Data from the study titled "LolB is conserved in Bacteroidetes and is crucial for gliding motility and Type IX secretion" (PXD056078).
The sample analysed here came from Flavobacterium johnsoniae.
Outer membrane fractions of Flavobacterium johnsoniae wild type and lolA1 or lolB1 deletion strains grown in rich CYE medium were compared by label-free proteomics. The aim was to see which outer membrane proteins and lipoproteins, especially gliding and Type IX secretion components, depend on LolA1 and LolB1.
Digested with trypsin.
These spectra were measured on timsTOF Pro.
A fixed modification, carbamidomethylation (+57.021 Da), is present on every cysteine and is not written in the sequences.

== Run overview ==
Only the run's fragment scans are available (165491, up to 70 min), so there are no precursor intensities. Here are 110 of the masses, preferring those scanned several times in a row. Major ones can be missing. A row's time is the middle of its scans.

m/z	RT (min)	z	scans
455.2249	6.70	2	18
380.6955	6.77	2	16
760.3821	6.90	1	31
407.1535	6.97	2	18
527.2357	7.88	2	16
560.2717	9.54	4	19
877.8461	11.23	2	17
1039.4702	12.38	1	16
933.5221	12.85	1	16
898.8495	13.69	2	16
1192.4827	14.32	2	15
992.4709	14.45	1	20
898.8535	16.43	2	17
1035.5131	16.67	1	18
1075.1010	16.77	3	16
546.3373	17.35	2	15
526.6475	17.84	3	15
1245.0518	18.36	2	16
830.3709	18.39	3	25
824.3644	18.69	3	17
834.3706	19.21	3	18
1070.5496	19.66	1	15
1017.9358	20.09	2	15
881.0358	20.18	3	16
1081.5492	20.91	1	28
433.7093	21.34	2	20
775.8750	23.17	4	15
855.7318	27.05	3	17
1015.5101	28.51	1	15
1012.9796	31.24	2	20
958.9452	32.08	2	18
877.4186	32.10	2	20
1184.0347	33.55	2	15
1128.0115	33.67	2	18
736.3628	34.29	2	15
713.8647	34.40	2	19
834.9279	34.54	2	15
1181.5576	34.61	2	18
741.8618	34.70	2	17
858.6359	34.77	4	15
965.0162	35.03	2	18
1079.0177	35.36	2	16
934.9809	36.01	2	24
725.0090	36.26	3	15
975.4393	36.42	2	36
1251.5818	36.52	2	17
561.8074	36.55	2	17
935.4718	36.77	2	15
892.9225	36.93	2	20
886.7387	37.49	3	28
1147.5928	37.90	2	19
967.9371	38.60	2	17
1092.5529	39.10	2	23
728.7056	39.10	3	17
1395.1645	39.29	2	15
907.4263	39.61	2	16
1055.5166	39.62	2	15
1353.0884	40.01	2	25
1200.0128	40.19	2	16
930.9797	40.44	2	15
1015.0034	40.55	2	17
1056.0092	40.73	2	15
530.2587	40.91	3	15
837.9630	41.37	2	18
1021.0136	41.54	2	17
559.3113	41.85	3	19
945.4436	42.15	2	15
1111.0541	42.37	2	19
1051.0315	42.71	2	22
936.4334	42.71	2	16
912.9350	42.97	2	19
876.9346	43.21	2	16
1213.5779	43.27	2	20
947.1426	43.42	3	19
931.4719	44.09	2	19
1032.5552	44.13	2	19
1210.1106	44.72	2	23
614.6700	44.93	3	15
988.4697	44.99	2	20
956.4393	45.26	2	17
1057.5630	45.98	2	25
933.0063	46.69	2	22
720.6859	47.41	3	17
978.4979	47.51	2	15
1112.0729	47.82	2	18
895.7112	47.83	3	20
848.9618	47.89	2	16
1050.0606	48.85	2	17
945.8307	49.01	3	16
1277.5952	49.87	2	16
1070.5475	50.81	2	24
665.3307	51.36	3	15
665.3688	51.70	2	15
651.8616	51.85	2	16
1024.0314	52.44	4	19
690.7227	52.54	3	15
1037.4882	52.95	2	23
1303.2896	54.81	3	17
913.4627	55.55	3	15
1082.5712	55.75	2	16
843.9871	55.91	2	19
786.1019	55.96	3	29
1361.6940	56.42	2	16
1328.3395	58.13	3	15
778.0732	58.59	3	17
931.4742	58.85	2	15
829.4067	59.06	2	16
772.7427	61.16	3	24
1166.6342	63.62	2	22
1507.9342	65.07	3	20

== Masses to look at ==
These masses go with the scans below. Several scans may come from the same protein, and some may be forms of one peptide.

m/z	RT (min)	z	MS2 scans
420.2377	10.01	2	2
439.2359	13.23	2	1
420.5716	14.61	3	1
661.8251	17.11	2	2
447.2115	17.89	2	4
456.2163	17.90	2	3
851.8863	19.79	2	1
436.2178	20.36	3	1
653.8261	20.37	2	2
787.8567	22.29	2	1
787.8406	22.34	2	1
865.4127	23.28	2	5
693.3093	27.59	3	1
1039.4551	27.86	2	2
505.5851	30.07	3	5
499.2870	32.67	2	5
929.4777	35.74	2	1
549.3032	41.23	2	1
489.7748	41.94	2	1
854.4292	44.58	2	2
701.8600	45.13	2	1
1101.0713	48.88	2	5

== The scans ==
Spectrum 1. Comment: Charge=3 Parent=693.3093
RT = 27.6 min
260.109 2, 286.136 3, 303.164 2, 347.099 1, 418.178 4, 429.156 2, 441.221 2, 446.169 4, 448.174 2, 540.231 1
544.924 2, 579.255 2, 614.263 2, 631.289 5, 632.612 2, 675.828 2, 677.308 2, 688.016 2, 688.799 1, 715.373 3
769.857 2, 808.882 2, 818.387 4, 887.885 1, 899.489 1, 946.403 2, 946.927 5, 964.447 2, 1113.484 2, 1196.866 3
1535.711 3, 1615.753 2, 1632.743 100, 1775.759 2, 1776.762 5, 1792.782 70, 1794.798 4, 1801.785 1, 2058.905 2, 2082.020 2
Best candidate: GEVCPANWEAGKEAMSADR
Probability correct: 90%
Source protein: Thioredoxin peroxidase (SAMN05444388_106147, A0A1M5Q1A2)
Fragment matches:
* 286.14 = b3
* 418.18 = a4
* 446.17 = b4
* 579.26 = y5
* 614.26 = b6
* 631.29 = y17(3+)
* 887.89 = y16-18(2+)
* 964.45 = y9
* 1535.71 = y14
* 1632.74 = y15
* 1775.76 = y16-17
* 1792.78 = y16

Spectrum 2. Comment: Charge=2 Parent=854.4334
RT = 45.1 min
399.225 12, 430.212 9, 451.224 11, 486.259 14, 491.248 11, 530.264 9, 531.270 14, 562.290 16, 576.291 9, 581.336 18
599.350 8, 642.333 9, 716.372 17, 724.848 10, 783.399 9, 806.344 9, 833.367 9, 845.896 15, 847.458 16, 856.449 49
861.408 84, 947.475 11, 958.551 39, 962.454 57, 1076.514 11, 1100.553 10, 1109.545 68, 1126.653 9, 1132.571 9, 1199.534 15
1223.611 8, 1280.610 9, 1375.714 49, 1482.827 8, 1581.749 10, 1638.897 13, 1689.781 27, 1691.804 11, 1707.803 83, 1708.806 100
Best candidate: GIDLSLFTPSTNNSNK
Probability correct: 90%
Source protein: Protein involved in gliding motility RemC (SAMN05444388_103199, A0A1M5KSX6)
Fragment matches:
* 399.23 = b4
* 486.26 = b5
* 581.34 = b6-18
* 599.35 = b6
* 847.46 = b8
* 861.41 = y8
* 962.45 = y9

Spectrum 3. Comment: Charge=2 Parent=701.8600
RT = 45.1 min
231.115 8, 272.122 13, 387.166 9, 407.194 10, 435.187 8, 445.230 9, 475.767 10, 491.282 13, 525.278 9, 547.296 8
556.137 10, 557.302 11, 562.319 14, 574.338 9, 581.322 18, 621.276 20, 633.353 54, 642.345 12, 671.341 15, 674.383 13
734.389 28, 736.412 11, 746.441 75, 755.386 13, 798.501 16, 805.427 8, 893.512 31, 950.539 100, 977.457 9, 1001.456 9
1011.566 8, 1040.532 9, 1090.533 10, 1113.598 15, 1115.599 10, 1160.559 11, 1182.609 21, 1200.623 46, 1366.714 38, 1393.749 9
Best candidate: TTSYGFLAALSGSK
Probability correct: 65%
Other possibilities: TTSYGFLAAISGSK [30%]
These differ only by I and L, which have the same mass.
Source protein: Protein involved in gliding motility RemC (SAMN05444388_103199, A0A1M5KSX6)
Fragment matches, assuming the first:
* 272.12 = b3-18
* 435.19 = b4-18
* 475.77 = y10(2+)
* 491.28 = y5
* 557.30 = y11(2+)
* 562.32 = y6
* 633.35 = y7
* 642.35 = y13-18(2+)
* 746.44 = y8
* 893.51 = y9
* 950.54 = y10
* 1113.60 = y11
* 1182.61 = y12-18
* 1200.62 = y12

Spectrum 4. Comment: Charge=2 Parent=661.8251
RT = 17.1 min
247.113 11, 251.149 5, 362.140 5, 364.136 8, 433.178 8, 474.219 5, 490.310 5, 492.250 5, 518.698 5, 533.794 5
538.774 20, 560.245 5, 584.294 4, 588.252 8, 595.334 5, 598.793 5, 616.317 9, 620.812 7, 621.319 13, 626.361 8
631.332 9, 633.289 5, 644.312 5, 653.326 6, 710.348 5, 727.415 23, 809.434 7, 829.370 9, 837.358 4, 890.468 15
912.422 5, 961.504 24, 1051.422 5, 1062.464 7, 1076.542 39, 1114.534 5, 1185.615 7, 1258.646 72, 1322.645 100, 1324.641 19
Best candidate: M[+15.9949]VDAYTHIQTK
Probability correct: 99%
Source protein: Thioredoxin peroxidase (SAMN05444388_106147, A0A1M5Q1A2)
Fragment matches:
* 247.11 = b2
* 362.14 = b3
* 433.18 = b4
* 474.22 = b8(2+)
* 538.77 = y9(2+)
* 626.36 = y5
* 633.29 = b6-64
* 727.42 = y6
* 890.47 = y7
* 961.50 = y8
* 1076.54 = y9
* 1322.65 = parent

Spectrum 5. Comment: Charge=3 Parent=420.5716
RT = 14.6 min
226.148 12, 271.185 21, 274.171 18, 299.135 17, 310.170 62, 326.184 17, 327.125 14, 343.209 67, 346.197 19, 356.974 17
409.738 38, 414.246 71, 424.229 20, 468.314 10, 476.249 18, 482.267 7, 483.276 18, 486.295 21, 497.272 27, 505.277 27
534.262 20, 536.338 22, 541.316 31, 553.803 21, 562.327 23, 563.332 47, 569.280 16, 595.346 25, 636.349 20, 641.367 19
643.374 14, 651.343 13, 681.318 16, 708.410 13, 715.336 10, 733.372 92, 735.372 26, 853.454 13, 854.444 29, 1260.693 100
Best candidate: HLRPDNIAPAR
Probability correct: 99%
Source protein: Histidine kinase (SAMN05444388_101232, A0A1M6RFX4)
Fragment matches:
* 310.17 = b5(2+)
* 326.18 = y3-17
* 343.21 = y3
* 414.25 = y4
* 486.30 = b4-18
* 505.28 = y9(2+)
* 641.37 = y6
* 733.37 = b6
* 853.45 = y8

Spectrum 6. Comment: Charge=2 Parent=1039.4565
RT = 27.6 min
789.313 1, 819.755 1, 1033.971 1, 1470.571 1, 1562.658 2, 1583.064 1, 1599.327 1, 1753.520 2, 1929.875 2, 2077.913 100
Best candidate: GEVCPANWEAGKEAMSADR
Probability correct: 60%
Source protein: Thioredoxin peroxidase (SAMN05444388_106147, A0A1M5Q1A2), if the peptide is right
Fragment matches:
* 2077.91 = parent

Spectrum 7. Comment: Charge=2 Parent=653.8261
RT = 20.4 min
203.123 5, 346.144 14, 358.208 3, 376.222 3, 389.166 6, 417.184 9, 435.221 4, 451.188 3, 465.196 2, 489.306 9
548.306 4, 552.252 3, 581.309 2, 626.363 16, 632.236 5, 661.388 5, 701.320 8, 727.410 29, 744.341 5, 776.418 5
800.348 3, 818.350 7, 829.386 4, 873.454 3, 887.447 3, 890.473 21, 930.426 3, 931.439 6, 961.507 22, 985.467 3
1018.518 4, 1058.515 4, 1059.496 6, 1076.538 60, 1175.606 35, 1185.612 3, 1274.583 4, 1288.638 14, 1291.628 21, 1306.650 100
Compared with scan 4, the neutral mass is about 16.00 Da lighter. Shared peaks include that scan's y5, y6, y7, y8 and y9. Moved by the same mass: scan 4's b3 to 346.14, b4 to 417.18.
Best candidate: MVDAYTHIQTK
Probability correct: 99%
Source protein: Thioredoxin peroxidase (SAMN05444388_106147, A0A1M5Q1A2)
Fragment matches:
* 203.12 = a2
* 346.14 = b3
* 358.21 = y3-18
* 376.22 = y3
* 417.18 = b4
* 489.31 = y4
* 626.36 = y5
* 727.41 = y6
* 800.35 = b7-18
* 818.35 = b7
* 873.45 = y7-17
* 890.47 = y7
* 931.44 = b8
* 961.51 = y8
* 1059.50 = b9
* 1076.54 = y9
* 1175.61 = y10
* 1306.65 = parent

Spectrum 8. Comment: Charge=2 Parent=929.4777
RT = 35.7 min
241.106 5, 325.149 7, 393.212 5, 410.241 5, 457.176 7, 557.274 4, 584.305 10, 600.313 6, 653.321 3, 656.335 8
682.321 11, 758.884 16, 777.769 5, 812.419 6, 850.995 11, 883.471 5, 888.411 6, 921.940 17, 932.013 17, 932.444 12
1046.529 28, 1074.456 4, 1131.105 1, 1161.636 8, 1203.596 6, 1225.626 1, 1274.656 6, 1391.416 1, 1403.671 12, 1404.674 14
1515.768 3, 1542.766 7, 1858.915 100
Best candidate: LNNIEDIYINVHGDTK
Probability correct: 90%
Source protein: Histidine kinase (SAMN05444388_101232, A0A1M6RFX4)
Fragment matches:
* 325.15 = b3-17
* 557.27 = y5
* 584.31 = b5
* 656.34 = y6
* 758.88 = y13(2+)
* 812.42 = b7
* 883.47 = y8
* 1046.53 = y9
* 1274.66 = y11
* 1403.67 = y12
* 1404.67 = y12 13C

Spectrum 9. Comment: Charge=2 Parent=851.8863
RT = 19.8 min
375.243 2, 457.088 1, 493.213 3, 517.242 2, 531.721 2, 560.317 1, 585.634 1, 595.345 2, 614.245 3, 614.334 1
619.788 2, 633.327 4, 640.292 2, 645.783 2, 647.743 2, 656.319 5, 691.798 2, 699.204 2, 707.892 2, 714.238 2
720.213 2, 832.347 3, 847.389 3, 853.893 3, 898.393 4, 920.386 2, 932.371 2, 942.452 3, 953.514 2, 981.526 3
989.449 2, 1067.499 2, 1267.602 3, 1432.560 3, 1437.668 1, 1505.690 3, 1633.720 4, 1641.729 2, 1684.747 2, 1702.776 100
Best candidate: KFVEENANYDTNMK
Probability correct: 60%
Source protein: Protein involved in gliding motility RemC (SAMN05444388_103199, A0A1M5KSX6), if the peptide is right
Fragment matches:
* 375.24 = b3
* 633.33 = b5
* 1702.78 = parent

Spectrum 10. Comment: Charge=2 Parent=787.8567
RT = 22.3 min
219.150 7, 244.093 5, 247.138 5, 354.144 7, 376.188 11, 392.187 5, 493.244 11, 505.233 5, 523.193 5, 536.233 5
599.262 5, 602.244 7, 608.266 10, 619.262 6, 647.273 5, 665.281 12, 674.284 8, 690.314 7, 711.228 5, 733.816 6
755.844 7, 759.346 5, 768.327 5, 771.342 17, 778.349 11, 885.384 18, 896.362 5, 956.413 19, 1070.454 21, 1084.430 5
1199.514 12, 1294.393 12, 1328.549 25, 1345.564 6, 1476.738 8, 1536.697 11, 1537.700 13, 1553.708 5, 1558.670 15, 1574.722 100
Best candidate: FVEENANYDTNMK
Probability correct: 90%
Source protein: Protein involved in gliding motility RemC (SAMN05444388_103199, A0A1M5KSX6)
Fragment matches:
* 219.15 = a2
* 376.19 = b3
* 493.24 = y4
* 505.23 = b4
* 602.24 = b5-17
* 608.27 = y5
* 619.26 = b5
* 690.31 = b6
* 771.34 = y6
* 885.38 = y7
* 956.41 = y8
* 1070.45 = y9
* 1199.51 = y10
* 1328.55 = y11

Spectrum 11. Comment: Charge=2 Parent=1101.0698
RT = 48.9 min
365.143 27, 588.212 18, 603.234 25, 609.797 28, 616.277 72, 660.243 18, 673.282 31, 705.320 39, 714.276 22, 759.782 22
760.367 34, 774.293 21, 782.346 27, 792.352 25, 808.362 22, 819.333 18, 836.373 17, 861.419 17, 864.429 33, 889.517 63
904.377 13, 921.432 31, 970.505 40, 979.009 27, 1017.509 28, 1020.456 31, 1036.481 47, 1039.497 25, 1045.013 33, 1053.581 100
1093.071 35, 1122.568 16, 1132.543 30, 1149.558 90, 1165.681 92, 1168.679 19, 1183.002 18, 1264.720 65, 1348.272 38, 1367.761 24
Best candidate: LMNEQGYTVLYPNTVIFAK
Probability correct: 90%
Source protein: Hypothetical lipoprotein (Fjoh_3705, A5FDK5)
Fragment matches:
* 616.28 = b5
* 819.33 = b7-17
* 836.37 = b7
* 889.52 = y8
* 970.51 = y17-17(2+)
* 979.01 = y17(2+)
* 1036.48 = b9
* 1132.54 = b10-17
* 1149.56 = b10
* 1165.68 = y10
* 1264.72 = y11

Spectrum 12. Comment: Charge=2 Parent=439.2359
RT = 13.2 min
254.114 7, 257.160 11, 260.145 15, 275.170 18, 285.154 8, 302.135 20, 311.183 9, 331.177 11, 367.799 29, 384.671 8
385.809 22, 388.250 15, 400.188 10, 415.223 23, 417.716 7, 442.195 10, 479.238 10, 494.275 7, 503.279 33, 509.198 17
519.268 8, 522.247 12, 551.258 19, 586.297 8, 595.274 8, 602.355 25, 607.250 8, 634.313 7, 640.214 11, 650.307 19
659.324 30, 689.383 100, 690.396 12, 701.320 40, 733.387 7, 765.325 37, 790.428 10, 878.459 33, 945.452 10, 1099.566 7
Best candidate: STSVDIQK
Probability correct: 99%
Source protein: Hypothetical lipoprotein (Fjoh_3705, A5FDK5)
Fragment matches:
* 257.16 = y2-18
* 275.17 = y2
* 302.14 = SVD internal
* 388.25 = y3
* 503.28 = y4
* 602.36 = y5
* 689.38 = y6
* 790.43 = y7

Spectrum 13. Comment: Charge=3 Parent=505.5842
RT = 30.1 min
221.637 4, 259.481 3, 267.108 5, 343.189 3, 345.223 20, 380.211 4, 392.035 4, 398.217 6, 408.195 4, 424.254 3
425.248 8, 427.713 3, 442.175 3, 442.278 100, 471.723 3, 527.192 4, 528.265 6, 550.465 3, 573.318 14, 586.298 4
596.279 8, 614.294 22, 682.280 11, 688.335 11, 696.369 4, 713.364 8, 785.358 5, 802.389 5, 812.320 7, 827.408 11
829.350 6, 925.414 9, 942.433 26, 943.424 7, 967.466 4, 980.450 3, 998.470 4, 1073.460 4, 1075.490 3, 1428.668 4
Best candidate: IFHESVNDMPLGR
Probability correct: 99%
Source protein: Thioredoxin peroxidase (SAMN05444388_106147, A0A1M5Q1A2)
Fragment matches:
* 267.11 = HE internal
* 345.22 = y3
* 380.21 = b3-18
* 398.22 = b3
* 425.25 = y4-17
* 442.28 = y4
* 471.72 = b8(2+)
* 573.32 = y5
* 586.30 = a5
* 596.28 = b5-18
* 614.29 = b5
* 688.34 = y6
* 713.36 = b6
* 785.36 = y7-17
* 802.39 = y7
* 827.41 = b7
* 925.41 = b8-17
* 942.43 = b8
* 1073.46 = b9

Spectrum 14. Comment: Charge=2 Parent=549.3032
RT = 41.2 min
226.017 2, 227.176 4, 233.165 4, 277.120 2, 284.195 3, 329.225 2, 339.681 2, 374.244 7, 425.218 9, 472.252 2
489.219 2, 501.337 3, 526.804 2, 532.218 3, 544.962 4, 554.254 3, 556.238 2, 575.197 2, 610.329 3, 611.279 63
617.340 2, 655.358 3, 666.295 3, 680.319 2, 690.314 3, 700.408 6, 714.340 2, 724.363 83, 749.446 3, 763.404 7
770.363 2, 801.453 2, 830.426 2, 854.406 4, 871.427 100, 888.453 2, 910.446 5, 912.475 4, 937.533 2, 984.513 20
Best candidate: ILFLGESYR
Probability correct: 99%
Source protein: Protein involved in gliding motility RemC (SAMN05444388_103199, A0A1M5KSX6)
Fragment matches:
* 227.18 = b2
* 374.24 = b3
* 425.22 = y3
* 554.25 = y4
* 611.28 = y5
* 724.36 = y6
* 854.41 = y7-17
* 871.43 = y7
* 984.51 = y8

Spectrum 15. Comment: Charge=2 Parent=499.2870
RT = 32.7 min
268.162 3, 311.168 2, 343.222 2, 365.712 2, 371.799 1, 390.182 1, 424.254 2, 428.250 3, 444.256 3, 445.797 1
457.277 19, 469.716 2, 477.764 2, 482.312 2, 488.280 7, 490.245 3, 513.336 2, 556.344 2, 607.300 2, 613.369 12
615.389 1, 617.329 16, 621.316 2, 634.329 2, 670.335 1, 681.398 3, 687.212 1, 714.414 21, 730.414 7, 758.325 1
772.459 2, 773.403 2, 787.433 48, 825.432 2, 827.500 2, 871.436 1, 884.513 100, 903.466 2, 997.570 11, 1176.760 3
Best candidate: IPGIEEAIR
Probability correct: 99%
Source protein: Molybdopterin adenylyltransferase (BKM63_22385, A0A1J7CJ01)
Fragment matches:
* 268.16 = b3
* 365.71 = y6(2+)
* 488.28 = y4
* 617.33 = y5
* 621.32 = b6-18
* 730.41 = y6
* 787.43 = y7
* 997.57 = parent
Further peaks fit a co-eluting peptide: IGITGVPGVGK (2+, m/z 499.31): y5 457.28, y6 556.34, y7 613.37, y8 714.41, y9 827.50

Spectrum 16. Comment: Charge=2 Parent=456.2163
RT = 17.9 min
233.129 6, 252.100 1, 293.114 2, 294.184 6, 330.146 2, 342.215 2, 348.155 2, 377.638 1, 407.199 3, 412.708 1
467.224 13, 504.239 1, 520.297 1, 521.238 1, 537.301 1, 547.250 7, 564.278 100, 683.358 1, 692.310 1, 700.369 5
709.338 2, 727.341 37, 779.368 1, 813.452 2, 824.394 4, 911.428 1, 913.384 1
Best candidate: SLM[+15.9949]PEYR
Probability correct: 85%
Source protein: a variant or close relative of Protein involved in gliding motility RemC (SAMN05444388_103199, A0A1M5KSX6)
Fragment matches:
* 293.11 = EY internal
* 330.15 = b3-18
* 348.16 = b3
* 412.71 = y6(2+)
* 467.22 = y3
* 547.25 = y4-17
* 564.28 = y4
* 824.39 = y6
* 911.43 = parent

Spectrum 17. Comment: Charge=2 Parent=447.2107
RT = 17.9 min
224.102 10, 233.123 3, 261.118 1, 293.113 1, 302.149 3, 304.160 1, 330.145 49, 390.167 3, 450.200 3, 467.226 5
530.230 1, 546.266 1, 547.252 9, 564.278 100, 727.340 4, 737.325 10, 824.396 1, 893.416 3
Against scan 16, the neutral mass is about 18.01 Da lighter. The peaks in common include that scan's y3, y4 and y6. Shifted by that mass: scan 16's b3 to 330.15.
Best candidate: S[-18.0106]LM[+15.9949]PEYR
Probability correct: 85%
Source protein: a variant or close relative of Protein involved in gliding motility RemC (SAMN05444388_103199, A0A1M5KSX6)
Fragment matches:
* 293.11 = EY internal
* 302.15 = a3
* 330.15 = b3
* 390.17 = PEY internal
* 450.20 = y3-17
* 467.23 = y3
* 546.27 = y4-18
* 547.25 = y4-17
* 564.28 = y4
* 824.40 = y6
* 893.42 = parent

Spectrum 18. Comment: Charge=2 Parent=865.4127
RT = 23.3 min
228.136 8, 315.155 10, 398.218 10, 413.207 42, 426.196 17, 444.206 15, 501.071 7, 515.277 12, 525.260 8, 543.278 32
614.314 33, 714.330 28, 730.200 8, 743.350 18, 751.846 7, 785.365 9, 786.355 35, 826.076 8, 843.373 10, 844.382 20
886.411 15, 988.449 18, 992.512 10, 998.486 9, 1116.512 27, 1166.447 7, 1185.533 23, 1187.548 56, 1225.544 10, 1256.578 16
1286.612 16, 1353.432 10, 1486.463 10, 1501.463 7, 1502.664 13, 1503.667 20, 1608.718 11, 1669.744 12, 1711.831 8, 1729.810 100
Best candidate: unassigned

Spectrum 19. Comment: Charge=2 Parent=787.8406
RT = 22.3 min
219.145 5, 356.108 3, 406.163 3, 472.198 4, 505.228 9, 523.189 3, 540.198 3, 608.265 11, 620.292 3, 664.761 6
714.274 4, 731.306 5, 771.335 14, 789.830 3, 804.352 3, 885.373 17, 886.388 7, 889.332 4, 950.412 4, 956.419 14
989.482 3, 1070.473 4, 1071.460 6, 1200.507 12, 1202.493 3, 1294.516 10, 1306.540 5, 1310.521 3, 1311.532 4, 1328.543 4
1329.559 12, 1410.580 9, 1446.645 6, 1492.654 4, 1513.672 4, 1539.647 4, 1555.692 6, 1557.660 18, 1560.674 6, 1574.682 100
Same precursor as scan 10 and at about the same time. The peaks in common include that scan's b4, y5, y6, y7, y8, y9 and y11.
Best candidate: FVEENANYDTNMK
Probability correct: 99%
Source protein: Protein involved in gliding motility RemC (SAMN05444388_103199, A0A1M5KSX6)
Fragment matches:
* 219.15 = a2
* 505.23 = b4
* 608.27 = y5
* 771.34 = y6
* 804.35 = b7
* 885.37 = y7
* 956.42 = y8
* 1070.47 = y9
* 1310.52 = y11-18
* 1311.53 = y11-17
* 1328.54 = y11
* 1410.58 = b12-18
* 1574.68 = parent

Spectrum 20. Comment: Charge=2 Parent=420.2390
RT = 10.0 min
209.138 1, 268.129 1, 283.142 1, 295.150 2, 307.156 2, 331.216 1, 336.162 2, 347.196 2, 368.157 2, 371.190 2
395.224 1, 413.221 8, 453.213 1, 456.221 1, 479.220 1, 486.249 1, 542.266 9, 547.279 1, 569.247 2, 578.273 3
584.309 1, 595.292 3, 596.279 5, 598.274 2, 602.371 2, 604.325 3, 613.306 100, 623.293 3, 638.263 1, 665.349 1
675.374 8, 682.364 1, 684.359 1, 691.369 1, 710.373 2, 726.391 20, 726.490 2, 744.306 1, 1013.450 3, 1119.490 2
Best candidate: LIAETHR
Probability correct: 99%
Source protein: Histidine kinase (SAMN05444388_101232, A0A1M6RFX4)
Fragment matches:
* 295.15 = y2-17
* 307.16 = y5(2+)
* 368.16 = ETH internal
* 413.22 = y3
* 542.27 = y4
* 595.29 = y5-18
* 596.28 = y5-17
* 613.31 = y5
* 665.35 = b6
* 726.39 = y6

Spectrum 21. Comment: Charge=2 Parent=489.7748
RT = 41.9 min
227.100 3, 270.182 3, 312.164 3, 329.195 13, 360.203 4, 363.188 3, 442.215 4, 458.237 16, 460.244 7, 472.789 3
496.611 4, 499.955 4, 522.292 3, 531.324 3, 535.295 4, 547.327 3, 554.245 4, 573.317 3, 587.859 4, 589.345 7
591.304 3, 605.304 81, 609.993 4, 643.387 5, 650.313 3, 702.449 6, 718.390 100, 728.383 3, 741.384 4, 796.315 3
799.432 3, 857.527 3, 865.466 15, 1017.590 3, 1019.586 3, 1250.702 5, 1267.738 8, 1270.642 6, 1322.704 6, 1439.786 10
Best candidate: LFIFEGPR
Probability correct: 99%
Source protein: Hypothetical lipoprotein (Fjoh_3705, A5FDK5)
Fragment matches:
* 312.16 = y3-17
* 329.20 = y3
* 458.24 = y4
* 605.30 = y5
* 718.39 = y6
* 865.47 = y7

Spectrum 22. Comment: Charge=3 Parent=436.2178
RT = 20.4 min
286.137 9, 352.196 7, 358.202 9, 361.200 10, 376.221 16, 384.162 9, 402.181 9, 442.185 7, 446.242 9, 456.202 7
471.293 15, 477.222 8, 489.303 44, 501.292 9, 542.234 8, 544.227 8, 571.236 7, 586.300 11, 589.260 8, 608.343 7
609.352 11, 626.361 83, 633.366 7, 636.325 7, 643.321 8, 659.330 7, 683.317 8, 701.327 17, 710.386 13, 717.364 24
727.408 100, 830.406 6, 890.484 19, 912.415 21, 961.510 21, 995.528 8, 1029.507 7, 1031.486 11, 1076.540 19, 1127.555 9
Same neutral mass as scan 7, at another charge and at about the same time. The peaks in common include that scan's y3, y4, y5, y6, y7, y8 and y9.
Best candidate: MVDAYTHIQTK
Probability correct: 99%
Source protein: Thioredoxin peroxidase (SAMN05444388_106147, A0A1M5Q1A2)
Fragment matches:
* 286.14 = VDA internal
* 352.20 = THI internal
* 376.22 = y3
* 471.29 = y4-18
* 489.30 = y4
* 608.34 = y5-18
* 626.36 = y5
* 710.39 = y6-17
* 727.41 = y6
* 890.48 = y7
* 961.51 = y8
* 1076.54 = y9

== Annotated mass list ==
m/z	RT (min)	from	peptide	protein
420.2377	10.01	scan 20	LIAETHR	Histidine kinase (A0A1M6RFX4)
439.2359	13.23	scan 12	STSVDIQK	Hypothetical lipoprotein (A5FDK5)
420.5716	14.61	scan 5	HLRPDNIAPAR	Histidine kinase (A0A1M6RFX4)
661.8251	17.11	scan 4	M[+15.9949]VDAYTHIQTK	Thioredoxin peroxidase (A0A1M5Q1A2)
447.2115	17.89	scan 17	S[-18.0106]LM[+15.9949]PEYR	a variant or close relative of Protein involved in gliding motility RemC (A0A1M5KSX6)
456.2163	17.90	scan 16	SLM[+15.9949]PEYR	a variant or close relative of Protein involved in gliding motility RemC (A0A1M5KSX6)
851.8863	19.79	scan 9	KFVEENANYDTNMK (uncertain)	Protein involved in gliding motility RemC (A0A1M5KSX6), if the peptide is right
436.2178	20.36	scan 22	MVDAYTHIQTK	Thioredoxin peroxidase (A0A1M5Q1A2)
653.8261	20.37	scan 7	MVDAYTHIQTK	Thioredoxin peroxidase (A0A1M5Q1A2)
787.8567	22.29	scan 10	FVEENANYDTNMK	Protein involved in gliding motility RemC (A0A1M5KSX6)
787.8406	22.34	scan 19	FVEENANYDTNMK	Protein involved in gliding motility RemC (A0A1M5KSX6)
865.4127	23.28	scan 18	not assigned	-
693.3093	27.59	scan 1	GEVCPANWEAGKEAMSADR	Thioredoxin peroxidase (A0A1M5Q1A2)
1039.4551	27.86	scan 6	GEVCPANWEAGKEAMSADR (uncertain)	Thioredoxin peroxidase (A0A1M5Q1A2), if the peptide is right
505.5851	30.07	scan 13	IFHESVNDMPLGR	Thioredoxin peroxidase (A0A1M5Q1A2)
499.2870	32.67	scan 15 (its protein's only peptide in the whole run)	IPGIEEAIR	Molybdopterin adenylyltransferase (A0A1J7CJ01) (rests on one peptide)
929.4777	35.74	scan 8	LNNIEDIYINVHGDTK	Histidine kinase (A0A1M6RFX4)
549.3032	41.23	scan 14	ILFLGESYR	Protein involved in gliding motility RemC (A0A1M5KSX6)
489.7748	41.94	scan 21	LFIFEGPR	Hypothetical lipoprotein (A5FDK5)
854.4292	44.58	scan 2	GIDLSLFTPSTNNSNK	Protein involved in gliding motility RemC (A0A1M5KSX6)
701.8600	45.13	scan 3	TTSYGFLAALSGSK (I or L uncertain)	Protein involved in gliding motility RemC (A0A1M5KSX6)
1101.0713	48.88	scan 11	LMNEQGYTVLYPNTVIFAK	Hypothetical lipoprotein (A5FDK5)

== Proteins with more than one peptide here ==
- Scans 1, 4, 7, 13 and 22: 3 peptides of Thioredoxin peroxidase (SAMN05444388_106147, A0A1M5Q1A2). These scans cover residues 153-165 and 173-202 of its 212 residues. Scan 6 may belong here too.
- Scans 2, 3, 10, 14, 16, 17 and 19: 5 peptides of Protein involved in gliding motility RemC (SAMN05444388_103199, A0A1M5KSX6) or of its close relatives. Scan 9 may belong here too.
- Scans 5, 8 and 20: 3 peptides of Histidine kinase (SAMN05444388_101232, A0A1M6RFX4). These scans cover residues 99-109, 166-172 and 250-265 of its 369 residues.
- Scans 11, 12 and 21: 3 peptides of Hypothetical lipoprotein (Fjoh_3705, A5FDK5). These scans cover residues 38-45, 62-69 and 117-135 of its 151 residues.